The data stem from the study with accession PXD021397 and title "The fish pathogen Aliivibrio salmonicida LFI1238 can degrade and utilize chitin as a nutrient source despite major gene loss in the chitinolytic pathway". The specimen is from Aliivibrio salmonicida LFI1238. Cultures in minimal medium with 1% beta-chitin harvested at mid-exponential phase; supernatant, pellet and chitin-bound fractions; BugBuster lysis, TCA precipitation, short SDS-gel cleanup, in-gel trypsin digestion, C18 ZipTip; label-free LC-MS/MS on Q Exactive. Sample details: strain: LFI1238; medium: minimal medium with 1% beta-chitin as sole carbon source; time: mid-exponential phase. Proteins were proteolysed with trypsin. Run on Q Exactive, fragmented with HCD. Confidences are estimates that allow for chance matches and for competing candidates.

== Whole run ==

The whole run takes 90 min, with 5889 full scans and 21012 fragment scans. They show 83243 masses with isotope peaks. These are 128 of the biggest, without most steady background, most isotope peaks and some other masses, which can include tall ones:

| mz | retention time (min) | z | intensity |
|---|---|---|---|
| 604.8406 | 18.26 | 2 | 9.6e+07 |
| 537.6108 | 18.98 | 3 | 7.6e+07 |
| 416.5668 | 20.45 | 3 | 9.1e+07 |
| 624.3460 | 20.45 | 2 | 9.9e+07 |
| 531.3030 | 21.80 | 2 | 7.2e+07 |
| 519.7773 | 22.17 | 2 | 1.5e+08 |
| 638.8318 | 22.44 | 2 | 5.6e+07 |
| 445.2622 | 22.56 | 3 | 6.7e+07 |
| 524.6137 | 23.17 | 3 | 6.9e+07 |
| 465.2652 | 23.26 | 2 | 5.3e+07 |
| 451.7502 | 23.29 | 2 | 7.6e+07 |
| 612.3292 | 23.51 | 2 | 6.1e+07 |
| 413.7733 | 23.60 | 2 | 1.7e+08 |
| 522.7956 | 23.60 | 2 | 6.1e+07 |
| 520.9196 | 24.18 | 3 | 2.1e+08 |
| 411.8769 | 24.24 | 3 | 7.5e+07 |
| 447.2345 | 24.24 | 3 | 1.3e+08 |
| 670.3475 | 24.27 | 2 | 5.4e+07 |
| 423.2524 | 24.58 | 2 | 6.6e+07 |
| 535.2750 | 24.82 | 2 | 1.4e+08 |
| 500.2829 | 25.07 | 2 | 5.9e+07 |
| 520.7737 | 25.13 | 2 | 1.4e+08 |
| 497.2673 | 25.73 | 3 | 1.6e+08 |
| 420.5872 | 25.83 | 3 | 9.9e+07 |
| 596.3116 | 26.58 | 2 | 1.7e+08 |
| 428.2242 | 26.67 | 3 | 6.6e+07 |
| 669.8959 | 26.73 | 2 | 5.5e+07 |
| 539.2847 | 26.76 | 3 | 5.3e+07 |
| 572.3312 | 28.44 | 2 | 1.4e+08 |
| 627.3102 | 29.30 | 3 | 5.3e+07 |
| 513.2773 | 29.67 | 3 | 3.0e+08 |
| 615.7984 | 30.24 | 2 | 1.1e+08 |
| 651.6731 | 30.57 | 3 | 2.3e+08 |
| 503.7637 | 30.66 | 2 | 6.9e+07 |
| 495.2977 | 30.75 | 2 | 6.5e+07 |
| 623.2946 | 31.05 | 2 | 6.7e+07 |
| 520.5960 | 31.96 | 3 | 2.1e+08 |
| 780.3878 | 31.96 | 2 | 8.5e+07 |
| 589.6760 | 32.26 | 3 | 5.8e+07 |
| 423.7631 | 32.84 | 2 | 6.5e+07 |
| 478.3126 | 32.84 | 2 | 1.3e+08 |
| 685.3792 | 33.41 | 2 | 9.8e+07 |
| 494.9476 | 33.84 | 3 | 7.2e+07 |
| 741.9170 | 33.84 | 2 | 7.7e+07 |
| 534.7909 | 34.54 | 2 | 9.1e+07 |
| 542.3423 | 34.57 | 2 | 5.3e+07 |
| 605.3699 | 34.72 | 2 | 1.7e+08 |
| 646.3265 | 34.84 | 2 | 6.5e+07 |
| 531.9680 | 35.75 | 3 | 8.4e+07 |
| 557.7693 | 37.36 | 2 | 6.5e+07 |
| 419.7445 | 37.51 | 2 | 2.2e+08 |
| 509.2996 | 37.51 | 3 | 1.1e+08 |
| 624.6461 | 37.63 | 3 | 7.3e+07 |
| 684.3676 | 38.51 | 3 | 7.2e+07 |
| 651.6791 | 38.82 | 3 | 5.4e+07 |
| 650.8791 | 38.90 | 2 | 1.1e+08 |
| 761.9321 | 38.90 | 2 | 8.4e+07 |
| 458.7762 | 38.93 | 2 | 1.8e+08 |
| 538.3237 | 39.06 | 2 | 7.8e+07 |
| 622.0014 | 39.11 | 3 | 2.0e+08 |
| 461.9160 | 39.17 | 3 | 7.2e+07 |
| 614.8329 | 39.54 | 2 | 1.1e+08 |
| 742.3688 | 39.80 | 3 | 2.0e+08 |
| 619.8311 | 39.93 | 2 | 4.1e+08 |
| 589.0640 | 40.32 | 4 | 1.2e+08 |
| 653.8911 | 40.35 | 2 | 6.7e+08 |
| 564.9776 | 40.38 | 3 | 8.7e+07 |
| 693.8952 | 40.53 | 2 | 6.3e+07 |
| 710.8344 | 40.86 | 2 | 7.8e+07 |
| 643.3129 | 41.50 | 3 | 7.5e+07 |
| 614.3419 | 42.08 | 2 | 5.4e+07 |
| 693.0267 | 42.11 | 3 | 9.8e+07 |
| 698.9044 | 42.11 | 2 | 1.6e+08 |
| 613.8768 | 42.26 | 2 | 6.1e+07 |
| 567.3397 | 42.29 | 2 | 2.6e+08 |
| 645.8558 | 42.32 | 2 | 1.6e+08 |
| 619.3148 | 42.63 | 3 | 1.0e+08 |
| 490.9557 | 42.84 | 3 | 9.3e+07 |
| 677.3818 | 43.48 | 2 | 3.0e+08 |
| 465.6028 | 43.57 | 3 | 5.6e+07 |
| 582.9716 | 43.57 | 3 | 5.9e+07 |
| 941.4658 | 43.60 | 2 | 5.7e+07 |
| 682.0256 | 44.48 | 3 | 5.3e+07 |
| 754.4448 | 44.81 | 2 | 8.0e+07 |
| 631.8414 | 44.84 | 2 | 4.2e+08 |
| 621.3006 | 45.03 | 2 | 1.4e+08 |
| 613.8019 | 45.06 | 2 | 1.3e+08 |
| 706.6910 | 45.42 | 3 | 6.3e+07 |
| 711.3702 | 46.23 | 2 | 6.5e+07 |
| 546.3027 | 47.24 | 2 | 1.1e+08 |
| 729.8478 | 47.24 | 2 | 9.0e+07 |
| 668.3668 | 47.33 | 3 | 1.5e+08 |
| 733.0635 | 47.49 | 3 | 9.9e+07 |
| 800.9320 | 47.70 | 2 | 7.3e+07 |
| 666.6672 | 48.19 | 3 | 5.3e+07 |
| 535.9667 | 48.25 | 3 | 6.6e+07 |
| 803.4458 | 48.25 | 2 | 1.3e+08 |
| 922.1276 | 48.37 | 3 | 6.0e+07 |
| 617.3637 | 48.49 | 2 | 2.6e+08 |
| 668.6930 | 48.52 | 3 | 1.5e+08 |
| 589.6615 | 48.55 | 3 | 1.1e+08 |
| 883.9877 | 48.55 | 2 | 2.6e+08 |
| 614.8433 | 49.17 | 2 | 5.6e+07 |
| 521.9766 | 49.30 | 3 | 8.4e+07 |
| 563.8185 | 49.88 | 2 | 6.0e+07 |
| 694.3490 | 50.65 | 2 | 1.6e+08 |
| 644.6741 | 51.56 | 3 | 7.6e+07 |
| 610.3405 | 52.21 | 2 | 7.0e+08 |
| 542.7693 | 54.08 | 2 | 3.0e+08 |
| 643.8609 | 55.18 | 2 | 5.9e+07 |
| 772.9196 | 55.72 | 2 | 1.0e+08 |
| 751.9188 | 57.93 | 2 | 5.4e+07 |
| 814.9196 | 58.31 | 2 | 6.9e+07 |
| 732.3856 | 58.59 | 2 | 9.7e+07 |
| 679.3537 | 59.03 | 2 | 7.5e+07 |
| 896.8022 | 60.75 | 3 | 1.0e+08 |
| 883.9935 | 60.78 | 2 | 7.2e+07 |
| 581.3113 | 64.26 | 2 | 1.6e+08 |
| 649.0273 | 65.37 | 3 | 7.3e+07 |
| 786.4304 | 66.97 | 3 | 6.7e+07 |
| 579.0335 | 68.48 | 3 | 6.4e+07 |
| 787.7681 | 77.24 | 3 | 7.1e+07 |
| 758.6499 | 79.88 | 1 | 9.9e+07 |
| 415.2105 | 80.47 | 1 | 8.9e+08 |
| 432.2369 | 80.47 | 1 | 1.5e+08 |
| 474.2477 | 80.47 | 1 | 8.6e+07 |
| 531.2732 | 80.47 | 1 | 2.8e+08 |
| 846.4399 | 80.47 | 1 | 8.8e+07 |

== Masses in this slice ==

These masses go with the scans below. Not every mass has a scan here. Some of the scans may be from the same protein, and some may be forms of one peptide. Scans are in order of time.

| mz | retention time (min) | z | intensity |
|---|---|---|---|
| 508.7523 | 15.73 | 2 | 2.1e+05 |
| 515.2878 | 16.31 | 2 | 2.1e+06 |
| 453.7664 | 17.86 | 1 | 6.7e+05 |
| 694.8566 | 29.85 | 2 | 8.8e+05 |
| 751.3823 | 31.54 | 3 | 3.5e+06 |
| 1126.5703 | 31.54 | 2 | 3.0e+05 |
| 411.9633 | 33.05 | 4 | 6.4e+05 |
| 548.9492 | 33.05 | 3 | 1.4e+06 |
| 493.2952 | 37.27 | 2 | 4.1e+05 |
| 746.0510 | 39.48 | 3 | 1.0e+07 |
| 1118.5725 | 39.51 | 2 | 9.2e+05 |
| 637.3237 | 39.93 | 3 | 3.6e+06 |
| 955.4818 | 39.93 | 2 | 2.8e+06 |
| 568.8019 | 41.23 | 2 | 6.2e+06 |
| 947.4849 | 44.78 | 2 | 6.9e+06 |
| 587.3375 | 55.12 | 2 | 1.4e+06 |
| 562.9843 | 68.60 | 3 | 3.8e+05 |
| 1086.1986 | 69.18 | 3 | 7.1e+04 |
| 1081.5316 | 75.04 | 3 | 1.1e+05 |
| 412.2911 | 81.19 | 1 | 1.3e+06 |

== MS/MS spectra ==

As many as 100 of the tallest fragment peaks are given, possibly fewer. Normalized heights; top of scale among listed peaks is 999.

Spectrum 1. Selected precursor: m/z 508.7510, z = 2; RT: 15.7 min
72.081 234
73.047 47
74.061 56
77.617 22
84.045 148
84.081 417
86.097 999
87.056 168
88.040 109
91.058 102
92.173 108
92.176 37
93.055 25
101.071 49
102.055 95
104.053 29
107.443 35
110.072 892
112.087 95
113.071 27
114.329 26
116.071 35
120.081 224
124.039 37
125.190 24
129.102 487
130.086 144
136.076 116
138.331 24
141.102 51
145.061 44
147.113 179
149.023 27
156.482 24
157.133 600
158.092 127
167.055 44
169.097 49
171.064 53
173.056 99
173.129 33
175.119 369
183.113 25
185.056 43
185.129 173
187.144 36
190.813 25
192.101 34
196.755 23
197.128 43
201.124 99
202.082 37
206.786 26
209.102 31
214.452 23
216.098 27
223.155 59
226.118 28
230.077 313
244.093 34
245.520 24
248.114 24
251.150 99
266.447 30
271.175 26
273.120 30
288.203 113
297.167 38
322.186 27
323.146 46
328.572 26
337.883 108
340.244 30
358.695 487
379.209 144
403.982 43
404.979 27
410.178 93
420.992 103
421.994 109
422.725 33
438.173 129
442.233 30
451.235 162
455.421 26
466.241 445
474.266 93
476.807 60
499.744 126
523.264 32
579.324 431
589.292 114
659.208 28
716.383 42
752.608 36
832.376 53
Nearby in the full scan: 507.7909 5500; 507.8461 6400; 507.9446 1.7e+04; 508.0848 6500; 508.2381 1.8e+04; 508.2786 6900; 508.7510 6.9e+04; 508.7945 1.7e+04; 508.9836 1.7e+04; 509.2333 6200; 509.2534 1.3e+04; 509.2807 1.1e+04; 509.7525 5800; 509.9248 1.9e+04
Annotation:
ion	m/z
y1 +R	175.119
y2 +F	322.186
y3 +G	379.209
y4 +S	466.241
y5 +L	579.324
y6 +H	716.383
y6 2+	358.695
y8 2+ +GA	422.725
y9 2+ +G	451.235
b2 +DG	173.056
b3 +G	230.077
b5 +AH	438.173
y1-NH3	158.092
y9-H2O 2+	442.233
a1	88.040
a2	145.061
a3	202.082
a5	410.178
precursor-H2O 2+	499.744
internal LS-CO	173.129
internal LS-H2O	183.113
internal LS	201.124
internal AH	209.102
internal HL-CO	223.155
internal HL	251.150
internal GGAH	323.146
imm L/I	86.097
imm H	110.072
imm R-NH3	112.087
imm F	120.081
Interpretation: DGGAHLSGFR
Match probability: 99%
Source protein: DNA gyrase subunit B (gyrB, B6EP49)

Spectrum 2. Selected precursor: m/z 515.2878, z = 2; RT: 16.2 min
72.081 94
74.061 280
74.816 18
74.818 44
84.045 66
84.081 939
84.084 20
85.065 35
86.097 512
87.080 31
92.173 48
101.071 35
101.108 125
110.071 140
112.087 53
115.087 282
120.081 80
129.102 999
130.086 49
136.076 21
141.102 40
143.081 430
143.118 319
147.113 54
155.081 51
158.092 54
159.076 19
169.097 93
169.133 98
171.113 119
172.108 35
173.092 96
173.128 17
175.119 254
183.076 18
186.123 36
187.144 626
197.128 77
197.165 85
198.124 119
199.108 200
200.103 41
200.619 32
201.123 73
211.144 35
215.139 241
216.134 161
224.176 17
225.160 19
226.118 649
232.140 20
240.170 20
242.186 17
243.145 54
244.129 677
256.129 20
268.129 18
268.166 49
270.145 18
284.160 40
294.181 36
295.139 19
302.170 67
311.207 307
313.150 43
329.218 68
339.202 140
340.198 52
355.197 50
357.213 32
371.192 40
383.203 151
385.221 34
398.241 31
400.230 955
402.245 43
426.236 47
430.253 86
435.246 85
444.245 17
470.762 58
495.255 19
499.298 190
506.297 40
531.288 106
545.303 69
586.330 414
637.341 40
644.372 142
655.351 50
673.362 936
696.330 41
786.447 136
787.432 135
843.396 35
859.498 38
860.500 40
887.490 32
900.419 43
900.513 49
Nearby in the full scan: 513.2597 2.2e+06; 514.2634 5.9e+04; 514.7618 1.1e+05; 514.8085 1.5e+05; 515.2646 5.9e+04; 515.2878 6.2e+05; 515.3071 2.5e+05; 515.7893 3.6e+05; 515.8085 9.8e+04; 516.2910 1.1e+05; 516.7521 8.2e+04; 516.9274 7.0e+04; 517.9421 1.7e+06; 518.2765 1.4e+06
Annotation:
ion	m/z
y1 +R	175.119
y2 +G	232.140
y4 +PA	400.230
y5 +V	499.298
y6 +S	586.330
y7 +S	673.362
y8 +L	786.447
y9 +T	887.490
b2 +AA	143.081
b3 +T	244.129
b4 +L	357.213
b5 +S	444.245
y1-NH3	158.092
y4-NH3	383.203
y7-H2O	655.351
y9-H2O 2+	435.246
y10-H2O 2+	470.762
b3-H2O	226.118
b4-H2O	339.202
b5-H2O	426.236
a2	115.087
a3	216.134
a4	329.218
internal PA-CO	141.102
internal AT-H2O	155.081
internal PA	169.097
internal VP-CO	169.133
internal AT	173.092
internal LS-CO	173.128
internal TL-CO	187.144
internal VP	197.128
internal LS	201.123
internal TL	215.139
internal VPA	268.166
internal SVP	284.160
internal TLS	302.170
internal SVPA	355.197
internal SSVP	371.192
imm V	72.081
imm T	74.061
imm L/I	86.097
imm R-NH3	112.087
Interpretation: AATLSSVPAGR
Match probability: 99%
Source protein: 3-oxoacyl-[acyl-carrier-protein] reductase (fabG, B6EJ00)
Probably co-isolated: GISKLEINR (2+), giving b2 171.113, y3 402.245, y4 531.288, y5 644.372, y7 859.498

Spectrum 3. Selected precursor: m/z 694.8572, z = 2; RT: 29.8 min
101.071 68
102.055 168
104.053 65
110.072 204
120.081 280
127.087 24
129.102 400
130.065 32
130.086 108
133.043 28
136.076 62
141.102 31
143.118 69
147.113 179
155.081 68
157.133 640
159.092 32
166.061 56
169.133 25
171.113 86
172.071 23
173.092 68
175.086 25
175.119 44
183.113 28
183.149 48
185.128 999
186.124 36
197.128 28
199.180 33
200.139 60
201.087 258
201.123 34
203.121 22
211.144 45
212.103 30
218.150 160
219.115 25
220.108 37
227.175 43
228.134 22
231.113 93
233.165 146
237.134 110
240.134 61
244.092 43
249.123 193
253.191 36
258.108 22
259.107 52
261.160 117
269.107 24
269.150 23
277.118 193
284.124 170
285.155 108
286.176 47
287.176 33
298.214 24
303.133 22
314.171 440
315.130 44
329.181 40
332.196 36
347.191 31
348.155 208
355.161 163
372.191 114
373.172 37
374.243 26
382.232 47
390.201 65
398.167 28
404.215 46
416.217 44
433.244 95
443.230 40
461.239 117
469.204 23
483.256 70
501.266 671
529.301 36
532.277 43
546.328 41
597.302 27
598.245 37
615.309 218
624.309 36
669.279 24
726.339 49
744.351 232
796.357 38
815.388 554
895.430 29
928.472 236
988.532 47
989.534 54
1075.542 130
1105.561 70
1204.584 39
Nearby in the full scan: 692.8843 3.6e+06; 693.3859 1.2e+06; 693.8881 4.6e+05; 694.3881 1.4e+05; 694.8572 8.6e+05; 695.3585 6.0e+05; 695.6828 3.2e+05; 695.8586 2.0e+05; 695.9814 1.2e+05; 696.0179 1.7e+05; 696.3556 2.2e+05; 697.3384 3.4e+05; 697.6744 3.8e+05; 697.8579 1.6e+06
Annotation:
ion	m/z
y1 +K	147.113
y2 +A	218.150
y3 +E	347.191
y4 +G	404.215
y5 +P	501.266
y6 +N	615.309
y7 +E	744.351
y8 +A	815.388
y9 +L	928.472
y10 +F	1075.542
y11 +E	1204.584
b2 +LA	185.128
b3 +E	314.171
b4 +F	461.239
y1-H2O	129.102
y1-NH3	130.086
y2-H2O	200.139
y2-NH3	201.123
y3-H2O	329.181
y5-H2O	483.256
y6-H2O	597.302
y7-H2O	726.339
b4-H2O	443.230
a2	157.133
a3	286.176
a4	433.244
internal PG-CO	127.087
internal PG	155.081
internal AE-CO	173.092
internal AE	201.087
internal NP	212.103
internal FL-CO	233.165
internal EN	244.092
internal EF-CO	249.123
internal GEA	258.108
internal EF-H2O	259.107
internal FL	261.160
internal EF	277.118
internal PGE	284.124
internal AEN	315.130
internal FLA	332.196
internal AEF	348.155
internal PGEA	355.161
internal EFL-H2O	372.191
internal EFL	390.201
internal ENPG	398.167
imm E	102.055
imm F	120.081
Interpretation: LAEFLAENPGEAK
Match probability: 99%
Source protein: DNA gyrase subunit B (gyrB, B6EP49)
Probably co-isolated: VHMSFLQHPLVGDTAYGGR (3+), giving y1 175.119, b2 237.134, y6 624.309, y8 796.357, y9 895.430, y11 1105.561

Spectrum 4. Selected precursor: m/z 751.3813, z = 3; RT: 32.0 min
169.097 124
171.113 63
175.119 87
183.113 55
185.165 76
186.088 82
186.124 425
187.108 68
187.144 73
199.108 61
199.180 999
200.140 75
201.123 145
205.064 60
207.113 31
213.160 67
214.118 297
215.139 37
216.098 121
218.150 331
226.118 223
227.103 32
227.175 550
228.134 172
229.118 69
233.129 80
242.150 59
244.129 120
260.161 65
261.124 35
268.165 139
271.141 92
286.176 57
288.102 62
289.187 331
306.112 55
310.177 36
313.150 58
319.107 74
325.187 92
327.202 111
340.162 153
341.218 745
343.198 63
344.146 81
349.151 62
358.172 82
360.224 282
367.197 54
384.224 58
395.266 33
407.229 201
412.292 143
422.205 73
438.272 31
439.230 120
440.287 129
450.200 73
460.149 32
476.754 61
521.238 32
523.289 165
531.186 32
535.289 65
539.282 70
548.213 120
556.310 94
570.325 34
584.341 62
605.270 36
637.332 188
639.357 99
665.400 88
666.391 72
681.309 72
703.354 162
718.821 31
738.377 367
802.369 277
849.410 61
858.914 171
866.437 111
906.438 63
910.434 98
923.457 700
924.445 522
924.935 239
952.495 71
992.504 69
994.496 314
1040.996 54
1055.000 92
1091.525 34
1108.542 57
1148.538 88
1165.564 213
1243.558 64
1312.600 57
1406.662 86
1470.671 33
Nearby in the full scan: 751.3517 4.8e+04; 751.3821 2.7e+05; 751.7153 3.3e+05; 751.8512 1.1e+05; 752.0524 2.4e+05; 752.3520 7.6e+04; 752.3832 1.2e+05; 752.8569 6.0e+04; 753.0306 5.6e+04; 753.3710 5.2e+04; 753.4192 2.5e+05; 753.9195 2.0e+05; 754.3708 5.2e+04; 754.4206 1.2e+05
Annotation:
ion	m/z
y2 +AK	218.150
y3 +A	289.187
y4 +A	360.224
y5 +Y	523.289
y6 +N	637.332
y7 +T	738.377
y8 +Q	866.437
y9 +G	923.457
y10 +A	994.496
y11 +N	1108.542
y12 +G	1165.564
y13 +M(+15.99)	1312.600
y15 +GT	1470.671
b2 +II	227.175
b3 +N	341.218
b4 +V	440.287
b6 +GS	584.341
y2-H2O	200.140
y2-NH3	201.123
y4-NH3	343.198
y8-NH3	849.410
y9-NH3	906.438
y11-NH3	1091.525
y12-NH3	1148.538
y15-CH4SO	1406.662
b7-H2O	665.400
a2	199.180
a4	412.292
internal SV-H2O	169.097
internal NA	186.088
internal NV-CO	186.124
internal SV	187.108
internal M(+15.99)G	205.064
internal NV	214.118
internal TN	216.098
internal VGS-H2O	226.118
internal IN	228.134
internal VGS	244.129
internal SVV-H2O	268.165
internal NVG	271.141
internal SVV	286.176
internal GTM(+15.99)-H2O	288.102
internal GTM(+15.99)	306.112
internal M(+15.99)GN	319.107
internal INV	327.202
internal NYA	349.151
internal NVGS	358.172
internal INVG	384.224
internal TNYA	450.200
Interpretation: IINVGSVVGTM(+15.99)GNAGQTNYAAAK
Match probability: 99%
Source protein: 3-oxoacyl-[acyl-carrier-protein] reductase (fabG, B6EJ00)

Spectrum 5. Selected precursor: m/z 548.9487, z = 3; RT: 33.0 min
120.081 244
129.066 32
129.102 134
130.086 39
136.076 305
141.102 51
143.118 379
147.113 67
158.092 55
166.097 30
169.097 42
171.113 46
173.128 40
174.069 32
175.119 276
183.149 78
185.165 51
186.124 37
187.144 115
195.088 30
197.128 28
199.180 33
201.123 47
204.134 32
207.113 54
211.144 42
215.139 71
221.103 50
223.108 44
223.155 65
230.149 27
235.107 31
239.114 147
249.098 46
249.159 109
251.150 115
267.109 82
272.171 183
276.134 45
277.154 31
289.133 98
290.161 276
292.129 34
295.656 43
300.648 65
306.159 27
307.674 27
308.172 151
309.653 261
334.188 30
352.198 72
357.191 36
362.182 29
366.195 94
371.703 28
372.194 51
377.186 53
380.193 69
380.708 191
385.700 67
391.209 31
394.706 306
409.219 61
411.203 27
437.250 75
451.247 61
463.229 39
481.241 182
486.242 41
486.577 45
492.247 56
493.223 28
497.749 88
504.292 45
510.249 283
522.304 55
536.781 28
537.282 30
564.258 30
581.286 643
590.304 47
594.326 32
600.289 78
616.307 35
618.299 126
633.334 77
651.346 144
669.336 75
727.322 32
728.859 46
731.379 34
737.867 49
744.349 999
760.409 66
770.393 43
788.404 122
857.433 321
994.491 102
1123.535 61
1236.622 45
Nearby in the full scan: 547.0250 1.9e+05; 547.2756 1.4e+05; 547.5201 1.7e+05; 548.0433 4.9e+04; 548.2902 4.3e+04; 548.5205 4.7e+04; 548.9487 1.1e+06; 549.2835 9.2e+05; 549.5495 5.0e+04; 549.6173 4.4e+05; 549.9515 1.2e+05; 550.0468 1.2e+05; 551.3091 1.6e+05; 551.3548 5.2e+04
Annotation:
ion	m/z
y1 +R	175.119
y2 +M	306.159
y4 +GF	510.249
y5 +A	581.286
y6 +Y	744.349
y7 +L	857.433
y8 +H	994.491
y8 2+	497.749
y9 +E	1123.535
y10 +L	1236.622
y11 2+ +T	669.336
y12 2+ +H	737.867
y12 3+	492.247
b2 +GI	171.113
b3 +H	308.172
b4 +T	409.219
b5 +L	522.304
b6 +E	651.346
b7 +H	788.404
b7 2+	394.706
b8 2+ +L	451.247
y1-NH3	158.092
y2-NH3	289.133
y4-NH3	493.223
y5-NH3	564.258
y6-NH3	727.322
y12-H2O 2+	728.859
b3-H2O	290.161
b4-H2O	391.209
b5-H2O	504.292
b6-H2O	633.334
b7-H2O	770.393
b7-H2O 2+	385.700
a2	143.118
a7	760.409
internal AG	129.066
internal TL-CO	187.144
internal TL-H2O	197.128
internal YA-CO	207.113
internal TL	215.139
internal HT-H2O	221.103
internal IH-CO	223.155
internal YA	235.107
internal HT	239.114
internal EH-H2O	249.098
internal LY-CO	249.159
internal IH	251.150
internal EH	267.109
internal AGF	276.134
internal LY	277.154
internal YAG	292.129
internal IHT-H2O	334.188
internal IHT	352.198
internal LEH-H2O	362.182
internal LEH	380.193
internal HTLE	481.241
imm F	120.081
imm Y	136.076
Interpretation: GIHTLEHLYAGFMR
Match probability: 99%
Source protein: S-ribosylhomocysteine lyase (luxS, B6EGB5)

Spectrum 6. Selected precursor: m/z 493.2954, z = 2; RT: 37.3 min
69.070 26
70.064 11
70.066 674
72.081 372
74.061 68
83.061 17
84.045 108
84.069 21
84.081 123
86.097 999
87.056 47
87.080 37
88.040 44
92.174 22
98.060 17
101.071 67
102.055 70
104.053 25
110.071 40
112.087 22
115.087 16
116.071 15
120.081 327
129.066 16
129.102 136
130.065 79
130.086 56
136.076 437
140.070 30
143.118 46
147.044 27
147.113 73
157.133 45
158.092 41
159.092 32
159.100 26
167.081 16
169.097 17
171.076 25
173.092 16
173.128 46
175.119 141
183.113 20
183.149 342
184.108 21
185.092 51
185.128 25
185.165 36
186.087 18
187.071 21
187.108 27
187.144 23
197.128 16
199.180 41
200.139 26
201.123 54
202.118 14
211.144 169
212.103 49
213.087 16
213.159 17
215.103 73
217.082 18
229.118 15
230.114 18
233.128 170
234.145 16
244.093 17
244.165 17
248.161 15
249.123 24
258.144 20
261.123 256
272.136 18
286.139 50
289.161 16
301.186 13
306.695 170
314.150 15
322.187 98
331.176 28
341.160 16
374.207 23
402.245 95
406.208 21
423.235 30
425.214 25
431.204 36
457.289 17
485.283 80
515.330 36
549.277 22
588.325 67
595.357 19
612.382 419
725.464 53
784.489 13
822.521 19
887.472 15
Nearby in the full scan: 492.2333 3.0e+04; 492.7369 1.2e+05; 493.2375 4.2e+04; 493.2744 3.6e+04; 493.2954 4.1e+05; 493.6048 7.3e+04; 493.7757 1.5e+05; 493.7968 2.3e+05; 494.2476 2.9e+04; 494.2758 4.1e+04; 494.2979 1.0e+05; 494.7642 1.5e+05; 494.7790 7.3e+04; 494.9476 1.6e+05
Annotation:
ion	m/z
y1 +R	175.119
y2 +N	289.161
y3 +L	402.245
y4 +L	515.330
y5 +P	612.382
y5 2+	306.695
y6 +L	725.464
y7 +P	822.521
b2 +YP	261.123
b3 +L	374.207
y1-NH3	158.092
y2-NH3	272.136
y5-NH3	595.357
a2	233.128
internal PL-CO	183.149
internal PL	211.144
imm P	70.066
imm L/I	86.097
imm N	87.056
imm R-NH3	112.087
imm Y	136.076
Interpretation: YPLPLLNR
Match probability: 99%
Source protein: DNA gyrase subunit B (gyrB, B6EP49)

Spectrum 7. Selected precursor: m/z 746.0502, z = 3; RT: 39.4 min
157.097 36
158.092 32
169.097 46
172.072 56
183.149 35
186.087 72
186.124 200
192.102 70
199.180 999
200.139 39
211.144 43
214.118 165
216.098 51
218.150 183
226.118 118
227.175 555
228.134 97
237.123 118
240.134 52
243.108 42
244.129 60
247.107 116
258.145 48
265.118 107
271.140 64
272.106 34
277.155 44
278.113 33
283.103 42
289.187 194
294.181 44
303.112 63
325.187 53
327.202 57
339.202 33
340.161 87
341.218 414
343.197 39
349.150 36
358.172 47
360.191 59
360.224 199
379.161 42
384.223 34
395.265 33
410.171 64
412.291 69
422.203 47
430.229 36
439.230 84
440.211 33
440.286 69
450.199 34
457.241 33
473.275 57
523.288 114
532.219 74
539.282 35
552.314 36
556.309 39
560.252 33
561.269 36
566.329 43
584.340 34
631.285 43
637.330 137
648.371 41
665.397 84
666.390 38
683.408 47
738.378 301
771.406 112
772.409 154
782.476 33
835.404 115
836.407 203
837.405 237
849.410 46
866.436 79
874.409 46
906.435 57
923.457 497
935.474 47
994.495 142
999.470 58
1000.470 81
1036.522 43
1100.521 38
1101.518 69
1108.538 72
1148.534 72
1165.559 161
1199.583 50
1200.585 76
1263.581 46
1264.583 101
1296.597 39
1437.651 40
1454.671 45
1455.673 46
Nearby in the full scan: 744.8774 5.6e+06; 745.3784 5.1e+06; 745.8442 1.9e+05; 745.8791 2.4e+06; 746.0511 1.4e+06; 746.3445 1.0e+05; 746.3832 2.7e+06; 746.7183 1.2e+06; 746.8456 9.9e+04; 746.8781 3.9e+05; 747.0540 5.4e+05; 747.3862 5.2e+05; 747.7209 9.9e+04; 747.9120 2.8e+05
Compared with scan 4, the neutral mass is about 15.99 Da lighter. Shared peaks include scan 4's y5, y6, y7, y8, y9, y10, y11 and y12. Moved by the same mass: scan 4's y13 to 1296.597, y15 to 1454.671.
Annotation:
ion	m/z
y2 +AK	218.150
y3 +A	289.187
y4 +A	360.224
y5 +Y	523.288
y6 +N	637.330
y7 +T	738.378
y8 +Q	866.436
y9 +G	923.457
y10 +A	994.495
y11 +N	1108.538
y12 +G	1165.559
y13 +M	1296.597
y15 +GT	1454.671
b2 +II	227.175
b3 +N	341.218
b4 +V	440.286
b6 +GS	584.340
b7 +V	683.408
b8 +V	782.476
y2-H2O	200.139
y4-NH3	343.197
y8-NH3	849.410
y9-NH3	906.435
y12-NH3	1148.534
y15-NH3	1437.651
b6-H2O	566.329
b7-H2O	665.397
a2	199.180
a4	412.291
internal VG	157.097
internal NA-CO	158.092
internal GN	172.072
internal NA	186.087
internal NV-CO	186.124
internal NV	214.118
internal TN	216.098
internal VGS-H2O	226.118
internal IN	228.134
internal VGT-H2O	240.134
internal GNA	243.108
internal VGS	244.129
internal VGT	258.145
internal NVG	271.140
internal NY	278.113
internal MGN	303.112
internal INV	327.202
internal NYA	349.150
internal NVGS	358.172
internal TNY	379.161
internal INVG	384.223
internal TNYA	450.199
y15 isotope	1455.673
Interpretation: IINVGSVVGTMGNAGQTNYAAAK
Match probability: 99%
Source protein: 3-oxoacyl-[acyl-carrier-protein] reductase (fabG, B6EJ00)

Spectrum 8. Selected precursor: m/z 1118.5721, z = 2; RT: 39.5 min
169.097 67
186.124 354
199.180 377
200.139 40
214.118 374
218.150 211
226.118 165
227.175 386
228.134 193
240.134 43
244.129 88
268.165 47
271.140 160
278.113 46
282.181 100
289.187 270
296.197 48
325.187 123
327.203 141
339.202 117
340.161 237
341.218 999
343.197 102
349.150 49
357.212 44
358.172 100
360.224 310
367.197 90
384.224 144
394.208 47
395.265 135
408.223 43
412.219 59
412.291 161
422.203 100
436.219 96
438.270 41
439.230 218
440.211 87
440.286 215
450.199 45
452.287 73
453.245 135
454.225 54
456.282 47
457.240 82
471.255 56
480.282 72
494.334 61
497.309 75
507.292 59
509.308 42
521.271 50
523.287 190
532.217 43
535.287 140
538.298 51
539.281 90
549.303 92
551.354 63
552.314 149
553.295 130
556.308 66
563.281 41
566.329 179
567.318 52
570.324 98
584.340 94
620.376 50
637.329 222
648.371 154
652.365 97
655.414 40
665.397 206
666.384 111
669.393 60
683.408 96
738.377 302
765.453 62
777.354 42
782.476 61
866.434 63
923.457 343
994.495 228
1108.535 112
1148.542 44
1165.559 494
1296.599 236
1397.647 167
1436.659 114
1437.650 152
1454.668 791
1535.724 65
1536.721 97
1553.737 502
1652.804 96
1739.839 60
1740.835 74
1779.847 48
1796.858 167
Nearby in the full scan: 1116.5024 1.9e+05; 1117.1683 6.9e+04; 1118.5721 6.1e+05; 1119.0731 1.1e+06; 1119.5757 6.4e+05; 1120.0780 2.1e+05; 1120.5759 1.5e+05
Same neutral mass as scan 7, at another charge and at about the same time. The peaks in common include scan 7's y7, y8, y9, y10, y11, y12, y13 and y15.
Annotation:
ion	m/z
y2 +AK	218.150
y3 +A	289.187
y4 +A	360.224
y5 +Y	523.287
y6 +N	637.329
y7 +T	738.377
y8 +Q	866.434
y9 +G	923.457
y10 +A	994.495
y11 +N	1108.535
y12 +G	1165.559
y13 +M	1296.599
y14 +T	1397.647
y15 +G	1454.668
y16 +V	1553.737
y17 +V	1652.804
y18 +S	1739.839
y19 +G	1796.858
b2 +II	227.175
b3 +N	341.218
b4 +V	440.286
b5 +G	497.309
b6 +S	584.340
b7 +V	683.408
b8 +V	782.476
y2-H2O	200.139
y4-NH3	343.197
y12-NH3	1148.542
y15-H2O	1436.659
y15-NH3	1437.650
y16-H2O	1535.724
y16-NH3	1536.721
b5-NH3	480.282
b6-H2O	566.329
b6-NH3	567.318
b7-H2O	665.397
b7-NH3	666.384
b8-NH3	765.453
a2	199.180
a4	412.291
a7	655.414
internal NV-CO	186.124
internal NV	214.118
internal VGS-H2O	226.118
internal IN	228.134
internal VGS	244.129
internal NVG	271.140
internal NY	278.113
internal INV	327.203
internal NYA	349.150
internal VVGT	357.212
internal NVGS	358.172
internal INVG	384.224
internal TNYA	450.199
y18 isotope	1740.835
Interpretation: IINVGSVVGTMGNAGQTNYAAAK
Match probability: 99%
Source protein: 3-oxoacyl-[acyl-carrier-protein] reductase (fabG, B6EJ00)

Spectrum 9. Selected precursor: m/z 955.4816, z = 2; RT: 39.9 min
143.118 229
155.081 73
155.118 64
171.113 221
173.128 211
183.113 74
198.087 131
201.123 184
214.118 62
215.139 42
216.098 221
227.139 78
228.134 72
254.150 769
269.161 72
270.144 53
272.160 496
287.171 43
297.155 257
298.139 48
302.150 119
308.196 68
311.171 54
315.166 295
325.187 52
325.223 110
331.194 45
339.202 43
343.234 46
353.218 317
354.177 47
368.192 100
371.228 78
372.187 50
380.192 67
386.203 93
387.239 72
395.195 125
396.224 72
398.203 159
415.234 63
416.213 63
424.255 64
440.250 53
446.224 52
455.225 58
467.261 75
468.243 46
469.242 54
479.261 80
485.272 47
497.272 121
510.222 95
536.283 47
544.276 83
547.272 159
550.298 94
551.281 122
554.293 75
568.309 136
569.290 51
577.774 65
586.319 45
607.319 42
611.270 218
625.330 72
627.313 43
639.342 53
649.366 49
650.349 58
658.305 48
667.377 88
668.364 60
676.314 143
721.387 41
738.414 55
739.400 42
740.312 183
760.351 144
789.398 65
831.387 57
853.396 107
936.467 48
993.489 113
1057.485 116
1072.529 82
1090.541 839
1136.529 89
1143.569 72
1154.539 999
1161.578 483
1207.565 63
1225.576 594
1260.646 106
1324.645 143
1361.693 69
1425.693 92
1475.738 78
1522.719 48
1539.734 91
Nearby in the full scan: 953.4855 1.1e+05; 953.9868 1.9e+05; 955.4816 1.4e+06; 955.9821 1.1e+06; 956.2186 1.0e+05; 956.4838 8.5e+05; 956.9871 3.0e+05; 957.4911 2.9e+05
Annotation:
ion	m/z
y3 +M(+15.99)TK	395.195
y4 +D	510.222
y5 +T	611.270
y6 +E	740.312
y7 +I	853.396
y9 +GF	1057.485
y10 +P	1154.539
y10 2+	577.774
y11 +A	1225.576
y12 +V	1324.645
y13 +T	1425.693
y14 +N	1539.734
b2 +GI	171.113
b3 +T	272.160
b4 +V	371.228
b5 +N	485.272
b6 +T	586.319
y4-CH4SO	446.224
y5-CH4SO	547.272
y6-CH4SO	676.314
y7-CH4SO	789.398
y8-CH4SO	936.467
y9-CH4SO	993.489
y10-CH4SO	1090.541
y10-H2O	1136.529
y11-CH4SO	1161.578
y11-H2O	1207.565
y12-CH4SO	1260.646
y13-CH4SO	1361.693
y14-CH4SO	1475.738
y14-NH3	1522.719
b3-H2O	254.150
b4-H2O	353.218
b5-H2O	467.261
b5-NH3	468.243
b6-H2O	568.309
b6-NH3	569.290
b7-H2O	667.377
b7-NH3	668.364
b8-H2O	738.414
b8-NH3	739.400
a2	143.118
a4	343.234
internal PG	155.081
internal TV-CO	173.128
internal TV-H2O	183.113
internal NT-H2O	198.087
internal TV	201.123
internal VN	214.118
internal IT	215.139
internal NT	216.098
internal TVN-H2O	297.155
internal PGF	302.150
internal TVN	315.166
internal VAPG	325.187
internal NTVA	386.203
internal PGFI	415.234
internal TVNT	416.213
internal PGFIE	544.276
Interpretation: GITVNTVAPGFIETDM(+15.99)TK
Match probability: 99%
Source protein: 3-oxoacyl-[acyl-carrier-protein] reductase (fabG, B6EJ00)

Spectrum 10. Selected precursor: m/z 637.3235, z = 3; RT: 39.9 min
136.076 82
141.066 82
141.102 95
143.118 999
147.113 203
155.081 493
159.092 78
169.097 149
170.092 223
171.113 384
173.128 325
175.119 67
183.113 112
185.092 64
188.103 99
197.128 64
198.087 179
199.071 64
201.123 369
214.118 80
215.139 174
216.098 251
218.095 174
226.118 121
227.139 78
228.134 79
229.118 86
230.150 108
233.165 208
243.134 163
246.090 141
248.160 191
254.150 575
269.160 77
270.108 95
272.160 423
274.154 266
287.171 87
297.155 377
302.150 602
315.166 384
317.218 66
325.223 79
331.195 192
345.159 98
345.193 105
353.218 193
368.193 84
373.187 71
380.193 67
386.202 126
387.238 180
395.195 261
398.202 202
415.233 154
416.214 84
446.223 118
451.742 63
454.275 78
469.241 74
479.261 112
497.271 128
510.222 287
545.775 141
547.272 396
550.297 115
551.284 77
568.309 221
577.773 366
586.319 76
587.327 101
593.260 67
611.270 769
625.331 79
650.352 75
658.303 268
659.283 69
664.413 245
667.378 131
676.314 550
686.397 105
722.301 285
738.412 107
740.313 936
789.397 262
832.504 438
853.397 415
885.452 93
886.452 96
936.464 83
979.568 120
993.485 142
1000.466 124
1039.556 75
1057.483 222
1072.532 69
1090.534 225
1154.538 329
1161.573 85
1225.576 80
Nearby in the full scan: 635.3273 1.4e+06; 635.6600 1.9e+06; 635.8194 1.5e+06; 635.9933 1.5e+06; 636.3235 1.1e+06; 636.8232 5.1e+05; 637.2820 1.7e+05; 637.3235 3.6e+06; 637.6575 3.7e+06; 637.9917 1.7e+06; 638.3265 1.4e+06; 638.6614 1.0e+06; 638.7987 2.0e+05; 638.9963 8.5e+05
The same neutral mass as scan 9, in a different charge state and at about the same time. Shared peaks include scan 9's y4, y5, y6, y7, y9, y10, y10 2+ and y11.
Annotation:
ion	m/z
y1 +K	147.113
y2 +T	248.160
y3 +M(+15.99)	395.195
y4 +D	510.222
y5 +T	611.270
y6 +E	740.313
y7 +I	853.397
y8 +F	1000.466
y9 +G	1057.483
y10 +P	1154.538
y10 2+	577.773
y11 +A	1225.576
b2 +GI	171.113
b3 +T	272.160
b6 +VNT	586.319
y2-H2O	230.150
y3-CH4SO	331.195
y4-CH4SO	446.223
y5-CH4SO	547.272
y5-H2O	593.260
y6-CH4SO	676.314
y6-H2O	722.301
y7-CH4SO	789.397
y8-CH4SO	936.464
y9-CH4SO	993.485
y10-CH4SO	1090.534
y10-CH4SO 2+	545.775
y11-CH4SO	1161.573
b3-H2O	254.150
b4-H2O	353.218
b6-H2O	568.309
b7-H2O	667.378
b8-H2O	738.412
b11-H2O	1039.556
a2	143.118
internal APG	226.118
internal TVN-H2O	297.155
internal PGF	302.150
internal TVN	315.166
internal APGF	373.187
internal NTVA	386.202
internal PGFI	415.233
internal TVNT	416.214
Interpretation: GITVNTVAPGFIETDM(+15.99)TK
Match probability: 99%
Source protein: 3-oxoacyl-[acyl-carrier-protein] reductase (fabG, B6EJ00)

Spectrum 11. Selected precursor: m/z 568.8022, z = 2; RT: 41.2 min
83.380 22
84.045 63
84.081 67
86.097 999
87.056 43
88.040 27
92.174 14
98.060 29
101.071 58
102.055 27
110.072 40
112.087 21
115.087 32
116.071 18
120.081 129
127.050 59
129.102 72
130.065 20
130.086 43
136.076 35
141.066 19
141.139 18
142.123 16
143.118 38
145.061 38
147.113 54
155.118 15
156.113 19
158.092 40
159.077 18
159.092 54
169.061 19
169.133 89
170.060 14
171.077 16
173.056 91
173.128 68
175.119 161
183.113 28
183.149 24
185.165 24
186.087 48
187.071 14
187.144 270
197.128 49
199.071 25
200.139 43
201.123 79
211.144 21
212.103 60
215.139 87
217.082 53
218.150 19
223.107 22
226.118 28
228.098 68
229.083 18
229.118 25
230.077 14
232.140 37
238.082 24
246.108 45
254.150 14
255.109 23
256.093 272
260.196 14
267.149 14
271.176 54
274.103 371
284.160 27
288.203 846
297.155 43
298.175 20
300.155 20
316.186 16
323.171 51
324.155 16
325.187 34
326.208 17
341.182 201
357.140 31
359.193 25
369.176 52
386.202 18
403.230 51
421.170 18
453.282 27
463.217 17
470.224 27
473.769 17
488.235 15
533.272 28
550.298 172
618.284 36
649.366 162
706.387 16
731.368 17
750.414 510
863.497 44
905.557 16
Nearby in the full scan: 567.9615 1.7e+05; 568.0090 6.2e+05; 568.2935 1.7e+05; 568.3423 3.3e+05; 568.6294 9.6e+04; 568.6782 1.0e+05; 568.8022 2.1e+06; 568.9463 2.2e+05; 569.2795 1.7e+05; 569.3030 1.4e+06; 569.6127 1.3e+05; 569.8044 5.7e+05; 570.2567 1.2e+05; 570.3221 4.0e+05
Annotation:
ion	m/z
y1 +R	175.119
y2 +L	288.203
y3 +D	403.230
y4 +F	550.298
y5 +V	649.366
y5 2+	325.187
y6 +T	750.414
y7 +I	863.497
b2 +GD	173.056
b3 +T	274.103
b5 +IT	488.235
y1-NH3	158.092
y2-NH3	271.176
y3-NH3	386.202
y4-NH3	533.272
y8-H2O 2+	473.769
b3-H2O	256.093
b4-H2O	369.176
b5-H2O	470.224
a2	145.061
a3	246.108
internal TV-CO	173.128
internal TV-H2O	183.113
internal TI-CO	187.144
internal TI-H2O	197.128
internal DT-H2O	199.071
internal TV	201.123
internal TI	215.139
internal DT	217.082
internal DL	229.118
internal TIT-H2O	298.175
internal TIT	316.186
internal TVFD	463.217
imm L/I	86.097
imm D	88.040
imm R-NH3	112.087
imm F	120.081
Interpretation: GDTITVFDLR
Match probability: 99%
Source protein: S-ribosylhomocysteine lyase (luxS, B6EGB5)

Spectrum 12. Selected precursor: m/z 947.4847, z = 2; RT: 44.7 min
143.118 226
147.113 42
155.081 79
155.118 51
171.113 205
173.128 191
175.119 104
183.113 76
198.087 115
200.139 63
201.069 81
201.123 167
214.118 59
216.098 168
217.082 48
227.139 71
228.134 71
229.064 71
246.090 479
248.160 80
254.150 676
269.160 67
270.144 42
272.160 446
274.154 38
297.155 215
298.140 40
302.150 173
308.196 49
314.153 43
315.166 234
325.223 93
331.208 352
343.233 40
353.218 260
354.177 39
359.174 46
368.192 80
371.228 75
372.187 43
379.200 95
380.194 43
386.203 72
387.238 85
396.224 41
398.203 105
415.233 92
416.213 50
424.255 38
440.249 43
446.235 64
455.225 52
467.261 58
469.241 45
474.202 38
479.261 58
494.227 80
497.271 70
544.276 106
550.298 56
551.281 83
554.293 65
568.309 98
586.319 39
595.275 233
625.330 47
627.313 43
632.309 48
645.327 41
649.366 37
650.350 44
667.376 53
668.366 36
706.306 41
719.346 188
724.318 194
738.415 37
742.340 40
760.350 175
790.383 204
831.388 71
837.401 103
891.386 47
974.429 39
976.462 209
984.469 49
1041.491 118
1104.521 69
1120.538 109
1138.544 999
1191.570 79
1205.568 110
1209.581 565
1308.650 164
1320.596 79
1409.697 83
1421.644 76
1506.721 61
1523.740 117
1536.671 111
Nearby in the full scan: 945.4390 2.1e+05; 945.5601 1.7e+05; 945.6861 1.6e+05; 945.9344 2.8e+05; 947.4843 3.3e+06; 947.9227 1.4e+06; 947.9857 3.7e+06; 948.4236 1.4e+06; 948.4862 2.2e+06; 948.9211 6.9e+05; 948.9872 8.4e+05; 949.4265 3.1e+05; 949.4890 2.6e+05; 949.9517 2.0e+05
Relative to scan 9, the neutral mass is about 15.99 Da lighter. Shared peaks include scan 9's b2, b3, b4 and b6. Shifted by that mass: that scan's y3 to 379.200, y4 to 494.227, y5 to 595.275, y6 to 724.318, y7 to 837.401.
Annotation:
ion	m/z
y1 +K	147.113
y2 +T	248.160
y3 +M	379.200
y4 +D	494.227
y5 +T	595.275
y6 +E	724.318
y7 +I	837.401
y8 +F	984.469
y9 +G	1041.491
y10 +P	1138.544
y11 +A	1209.581
y12 +V	1308.650
y13 +T	1409.697
y14 +N	1523.740
b2 +GI	171.113
b3 +T	272.160
b4 +V	371.228
b6 +NT	586.319
y6-H2O	706.306
y10-H2O	1120.538
y11-H2O	1191.570
y14-NH3	1506.721
b3-H2O	254.150
b4-H2O	353.218
b5-H2O	467.261
b6-H2O	568.309
b7-H2O	667.376
b7-NH3	668.366
b8-H2O	738.415
a2	143.118
a4	343.233
internal PG	155.081
internal TV-CO	173.128
internal TV-H2O	183.113
internal NT-H2O	198.087
internal TV	201.123
internal VN	214.118
internal NT	216.098
internal TD	217.082
internal TVN-H2O	297.155
internal PGF	302.150
internal TVN	315.166
internal NTVA	386.203
internal PGFI	415.233
internal TVNT	416.213
internal PGFIE	544.276
internal PGFIET	645.327
Interpretation: GITVNTVAPGFIETDMTK
Match probability: 99%
Source protein: 3-oxoacyl-[acyl-carrier-protein] reductase (fabG, B6EJ00)
Probably co-isolated: MNIDTDTQWASWDGVR (2+), giving y1 175.119, b2 246.090, y3 331.208, b3 359.174, y4 446.235, b4 474.202, y6 719.346, y7 790.383, y8 976.462, y9 1104.521, y10 1205.568, y11 1320.596, y12 1421.644, y13 1536.671

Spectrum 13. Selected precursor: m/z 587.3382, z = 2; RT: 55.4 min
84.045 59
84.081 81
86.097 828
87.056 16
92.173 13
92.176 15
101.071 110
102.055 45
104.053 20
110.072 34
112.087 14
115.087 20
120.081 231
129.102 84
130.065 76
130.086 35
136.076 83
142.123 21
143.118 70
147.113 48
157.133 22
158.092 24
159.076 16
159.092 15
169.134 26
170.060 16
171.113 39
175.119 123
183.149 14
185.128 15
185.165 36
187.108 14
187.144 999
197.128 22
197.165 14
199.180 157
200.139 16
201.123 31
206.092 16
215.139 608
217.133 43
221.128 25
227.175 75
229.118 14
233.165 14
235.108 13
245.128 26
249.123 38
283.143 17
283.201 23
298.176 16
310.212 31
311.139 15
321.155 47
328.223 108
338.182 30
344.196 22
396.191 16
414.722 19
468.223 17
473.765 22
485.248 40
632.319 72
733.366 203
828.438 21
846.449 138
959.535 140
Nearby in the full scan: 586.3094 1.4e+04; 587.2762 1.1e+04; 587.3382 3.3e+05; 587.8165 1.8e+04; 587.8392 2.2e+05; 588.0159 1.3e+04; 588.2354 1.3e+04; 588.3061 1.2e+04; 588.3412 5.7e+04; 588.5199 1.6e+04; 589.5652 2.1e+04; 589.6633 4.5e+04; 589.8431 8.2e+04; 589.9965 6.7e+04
Annotation:
ion	m/z
y1 +R	175.119
y2 +Y	338.182
y3 +F	485.248
y4 +F	632.319
y5 +T	733.366
y6 +L	846.449
y7 +L	959.535
b2 +TL	215.139
b3 +L	328.223
y1-NH3	158.092
y2-NH3	321.155
y3-NH3	468.223
y6-H2O	828.438
y6-H2O 2+	414.722
b2-H2O	197.128
b3-H2O	310.212
a2	187.144
internal LL-CO	199.180
internal TF-CO	221.128
internal LL	227.175
internal TF	249.123
internal FY-CO	283.143
internal FY	311.139
internal TFF	396.191
imm L/I	86.097
imm R-NH3	112.087
imm F	120.081
imm Y	136.076
Interpretation: TLLLTFFYR
Match probability: 99%
Source protein: DNA gyrase subunit B (gyrB, B6EP49)

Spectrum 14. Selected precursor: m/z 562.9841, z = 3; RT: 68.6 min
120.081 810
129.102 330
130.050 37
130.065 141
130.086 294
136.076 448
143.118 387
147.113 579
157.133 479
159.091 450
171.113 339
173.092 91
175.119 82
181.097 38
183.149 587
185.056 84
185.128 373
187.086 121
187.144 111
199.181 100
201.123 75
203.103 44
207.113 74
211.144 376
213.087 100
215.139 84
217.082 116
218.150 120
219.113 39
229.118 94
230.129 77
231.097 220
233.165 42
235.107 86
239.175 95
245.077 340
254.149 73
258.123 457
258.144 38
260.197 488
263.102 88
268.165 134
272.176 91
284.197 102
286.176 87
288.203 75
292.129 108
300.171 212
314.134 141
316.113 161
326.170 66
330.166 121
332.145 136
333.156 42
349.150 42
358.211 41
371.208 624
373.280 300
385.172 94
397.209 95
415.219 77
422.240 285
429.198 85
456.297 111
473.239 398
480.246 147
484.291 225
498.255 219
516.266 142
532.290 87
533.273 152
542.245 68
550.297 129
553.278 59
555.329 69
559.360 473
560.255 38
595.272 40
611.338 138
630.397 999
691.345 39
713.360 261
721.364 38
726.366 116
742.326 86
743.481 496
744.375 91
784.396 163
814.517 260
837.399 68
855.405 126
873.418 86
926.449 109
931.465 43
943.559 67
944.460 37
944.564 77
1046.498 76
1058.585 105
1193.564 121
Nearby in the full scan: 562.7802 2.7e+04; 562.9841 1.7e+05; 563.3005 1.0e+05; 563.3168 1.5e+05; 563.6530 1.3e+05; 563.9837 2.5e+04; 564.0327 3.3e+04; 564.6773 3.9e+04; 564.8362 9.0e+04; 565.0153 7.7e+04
Annotation:
ion	m/z
y1 +K	147.113
y2 +I	260.197
y3 +L	373.280
y3 2+	187.144
y4 +W	559.360
y5 +A	630.397
y6 +I	743.481
y7 +A	814.517
y8 +E	943.559
y9 +D	1058.585
b2 +LA	185.128
b3 +T	286.176
b4 +E	415.219
b5 +T	516.266
b7 +LD	744.375
b8 +E	873.418
b9 +A	944.460
y1-H2O	129.102
y1-NH3	130.086
b3-H2O	268.165
b4-H2O	397.209
b5-H2O	498.255
b6-H2O	611.338
b7-H2O	726.366
b8-H2O	855.405
b9-H2O	926.449
a2	157.133
internal TET-H2O	314.134
internal DEA	316.113
internal TLD	330.166
internal TET	332.145
internal IAW	371.208
internal LDEA	429.198
internal IAWL	484.291
imm W	159.091
y8 isotope	944.564
Interpretation: LATETLDEAIAWLIK
Match probability: 99%
Source protein: DNA gyrase subunit B (gyrB, B6EP49)
Probably co-isolated: GLLPLFDFAYQGFAK (3+), giving b2 171.113, y2 218.150, b3 284.197, y4 422.240, y5 550.297, y6 713.360, y7 784.396, y8 931.465, y9 1046.498, y10 1193.564

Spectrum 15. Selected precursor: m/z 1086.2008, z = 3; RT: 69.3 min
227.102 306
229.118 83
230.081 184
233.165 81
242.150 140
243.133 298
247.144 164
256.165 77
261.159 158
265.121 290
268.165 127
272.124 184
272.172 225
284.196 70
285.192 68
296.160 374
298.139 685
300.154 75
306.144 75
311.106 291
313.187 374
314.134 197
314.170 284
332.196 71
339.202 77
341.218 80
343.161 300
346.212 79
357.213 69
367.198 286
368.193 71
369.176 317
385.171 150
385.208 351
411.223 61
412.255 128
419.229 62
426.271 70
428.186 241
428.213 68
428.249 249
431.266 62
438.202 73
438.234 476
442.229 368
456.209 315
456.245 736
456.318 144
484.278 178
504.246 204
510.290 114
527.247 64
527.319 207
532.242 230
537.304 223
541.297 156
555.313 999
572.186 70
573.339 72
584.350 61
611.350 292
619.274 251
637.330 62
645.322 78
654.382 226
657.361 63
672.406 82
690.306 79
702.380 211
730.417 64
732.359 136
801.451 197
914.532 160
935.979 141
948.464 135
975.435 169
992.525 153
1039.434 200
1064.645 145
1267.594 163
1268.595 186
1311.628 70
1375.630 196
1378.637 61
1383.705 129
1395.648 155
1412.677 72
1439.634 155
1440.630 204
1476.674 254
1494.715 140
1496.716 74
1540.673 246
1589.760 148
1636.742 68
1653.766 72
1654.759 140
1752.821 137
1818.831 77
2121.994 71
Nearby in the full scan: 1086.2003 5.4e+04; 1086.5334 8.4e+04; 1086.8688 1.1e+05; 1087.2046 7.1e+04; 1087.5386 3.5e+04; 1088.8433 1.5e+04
Annotation:
ion	m/z
y2 +M(+15.99)V	265.121
y3 +Y	428.186
y9	1039.434
y13	1439.634
y14 +T	1540.673
y15 +I	1653.766
b2 +EI	243.133
b3 +A	314.170
b4 +A	385.208
b5 +A	456.245
b6 +V	555.313
b7 +V	654.382
b8 +F	801.451
b9 +L	914.532
y9-CH4SO	975.435
y13-CH4SO	1375.630
y14-CH4SO	1476.674
y15-CH4SO	1589.760
y15-NH3	1636.742
y16-CH4SO	1752.821
b3-H2O	296.160
b4-H2O	367.198
b5-H2O	438.234
b6-H2O	537.304
a4	357.213
a5	428.249
a6	527.319
internal AAV	242.150
internal IAA	256.165
internal EAA	272.124
internal PEA	298.139
internal AAY	306.144
internal AAAV	313.187
internal SPE	314.134
internal FLA	332.196
internal AAVV	341.218
internal VVF	346.212
internal PEAA	369.176
internal ASPE	385.171
internal FLAS	419.229
internal VFLA	431.266
internal PEAAY	532.242
internal PEAAYI	645.322
y13 isotope	1440.630
y15 isotope	1654.759
Interpretation: EIAAAVVFLASPEAAYITGETLHVNGGM(+15.99)YM(+15.99)V
Match probability: 90%
Source protein: 3-oxoacyl-[acyl-carrier-protein] reductase (fabG, B6EJ00)

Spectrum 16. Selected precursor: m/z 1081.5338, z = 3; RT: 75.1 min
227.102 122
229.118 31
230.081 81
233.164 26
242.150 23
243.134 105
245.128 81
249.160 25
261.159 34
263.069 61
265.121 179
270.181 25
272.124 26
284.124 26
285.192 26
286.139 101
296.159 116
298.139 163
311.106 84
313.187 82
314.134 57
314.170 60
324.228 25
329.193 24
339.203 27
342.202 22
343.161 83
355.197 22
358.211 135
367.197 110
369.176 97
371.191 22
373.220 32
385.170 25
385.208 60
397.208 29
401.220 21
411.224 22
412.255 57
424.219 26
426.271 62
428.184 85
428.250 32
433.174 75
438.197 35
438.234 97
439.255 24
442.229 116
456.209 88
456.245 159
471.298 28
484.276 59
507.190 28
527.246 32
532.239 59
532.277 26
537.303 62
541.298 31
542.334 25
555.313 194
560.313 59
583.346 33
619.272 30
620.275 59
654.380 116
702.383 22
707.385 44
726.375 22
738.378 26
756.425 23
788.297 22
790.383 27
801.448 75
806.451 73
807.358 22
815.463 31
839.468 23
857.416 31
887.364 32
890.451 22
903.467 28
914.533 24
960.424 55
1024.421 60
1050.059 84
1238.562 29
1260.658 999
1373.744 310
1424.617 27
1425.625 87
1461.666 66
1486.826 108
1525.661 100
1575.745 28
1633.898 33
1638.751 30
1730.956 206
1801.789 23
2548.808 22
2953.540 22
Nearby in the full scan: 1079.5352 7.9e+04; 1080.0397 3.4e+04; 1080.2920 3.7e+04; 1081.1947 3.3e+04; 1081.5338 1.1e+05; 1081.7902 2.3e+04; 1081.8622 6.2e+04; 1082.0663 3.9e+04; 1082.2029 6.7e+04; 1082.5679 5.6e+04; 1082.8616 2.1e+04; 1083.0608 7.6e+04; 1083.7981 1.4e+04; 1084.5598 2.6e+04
Annotation:
ion	m/z
y2 +M(+15.99)V	265.121
y3 +Y	428.184
y7	788.297
y8 +V	887.364
y9 +H	1024.421
y11 +TL	1238.562
y13 +GE	1424.617
y14 +T	1525.661
y15 +I	1638.751
b2 +EI	243.134
b3 +A	314.170
b4 +A	385.208
b5 +A	456.245
b6 +V	555.313
b7 +V	654.380
b8 +F	801.448
b9 +L	914.533
y9-CH4SO	960.424
y14-CH4SO	1461.666
b3-H2O	296.159
b4-H2O	367.197
b5-H2O	438.234
b6-H2O	537.303
a5	428.250
internal AAV	242.150
internal AVV	270.181
internal EAA	272.124
internal PEA	298.139
internal AAAV	313.187
internal SPE	314.134
internal PEAA	369.176
internal ASPE	385.170
internal PEAAY	532.239
y13 isotope	1425.625
Interpretation: EIAAAVVFLASPEAAYITGETLHVN(+0.98)GGMYM(+15.99)V isolated at M+1
Match probability: 90%
Source protein: 3-oxoacyl-[acyl-carrier-protein] reductase (fabG, B6EJ00)

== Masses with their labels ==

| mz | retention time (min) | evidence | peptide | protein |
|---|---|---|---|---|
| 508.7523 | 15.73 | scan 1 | DGGAHLSGFR | gyrB |
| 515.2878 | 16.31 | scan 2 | AATLSSVPAGR | fabG |
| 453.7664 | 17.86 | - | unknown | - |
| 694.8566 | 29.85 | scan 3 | LAEFLAENPGEAK | gyrB |
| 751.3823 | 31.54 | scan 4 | IINVGSVVGTM(+15.99)GNAGQTNYAAAK | fabG |
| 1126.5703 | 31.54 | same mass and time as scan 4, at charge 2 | IINVGSVVGTM(+15.99)GNAGQTNYAAAK | fabG |
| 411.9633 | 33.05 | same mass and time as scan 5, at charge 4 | GIHTLEHLYAGFMR | luxS |
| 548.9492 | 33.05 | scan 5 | GIHTLEHLYAGFMR | luxS |
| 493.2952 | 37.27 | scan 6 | YPLPLLNR | gyrB |
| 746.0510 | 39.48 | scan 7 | IINVGSVVGTMGNAGQTNYAAAK | fabG |
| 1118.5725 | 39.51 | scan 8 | IINVGSVVGTMGNAGQTNYAAAK | fabG |
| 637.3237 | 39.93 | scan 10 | GITVNTVAPGFIETDM(+15.99)TK | fabG |
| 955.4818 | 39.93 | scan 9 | GITVNTVAPGFIETDM(+15.99)TK | fabG |
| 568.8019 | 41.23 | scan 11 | GDTITVFDLR | luxS |
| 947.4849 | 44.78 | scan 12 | GITVNTVAPGFIETDMTK | fabG |
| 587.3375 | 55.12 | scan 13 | TLLLTFFYR | gyrB |
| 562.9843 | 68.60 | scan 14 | LATETLDEAIAWLIK | gyrB |
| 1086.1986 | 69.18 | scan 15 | EIAAAVVFLASPEAAYITGETLHVNGGM(+15.99)YM(+15.99)V | fabG |
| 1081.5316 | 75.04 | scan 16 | EIAAAVVFLASPEAAYITGETLHVN(+0.98)GGMYM(+15.99)V isolated at M+1 | fabG |
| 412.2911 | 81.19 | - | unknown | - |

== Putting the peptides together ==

- Scans 1, 3, 6, 13 and 14: 5 peptides of DNA gyrase subunit B (gyrB, B6EP49). These scans cover residues 279-288, 359-371, 510-518, 602-609 and 715-729 of its 805 residues.
- Scans 2, 4, 7, 8, 9, 10, 12, 15 and 16: 4 peptides of 3-oxoacyl-[acyl-carrier-protein] reductase (fabG, B6EJ00). These scans cover residues 134-156, 174-191, 199-209 and 215-245 of its 245 residues.
- Scans 5 and 11: 2 peptides of S-ribosylhomocysteine lyase (luxS, B6EGB5). These scans cover residues 30-39 and 52-65 of its 172 residues.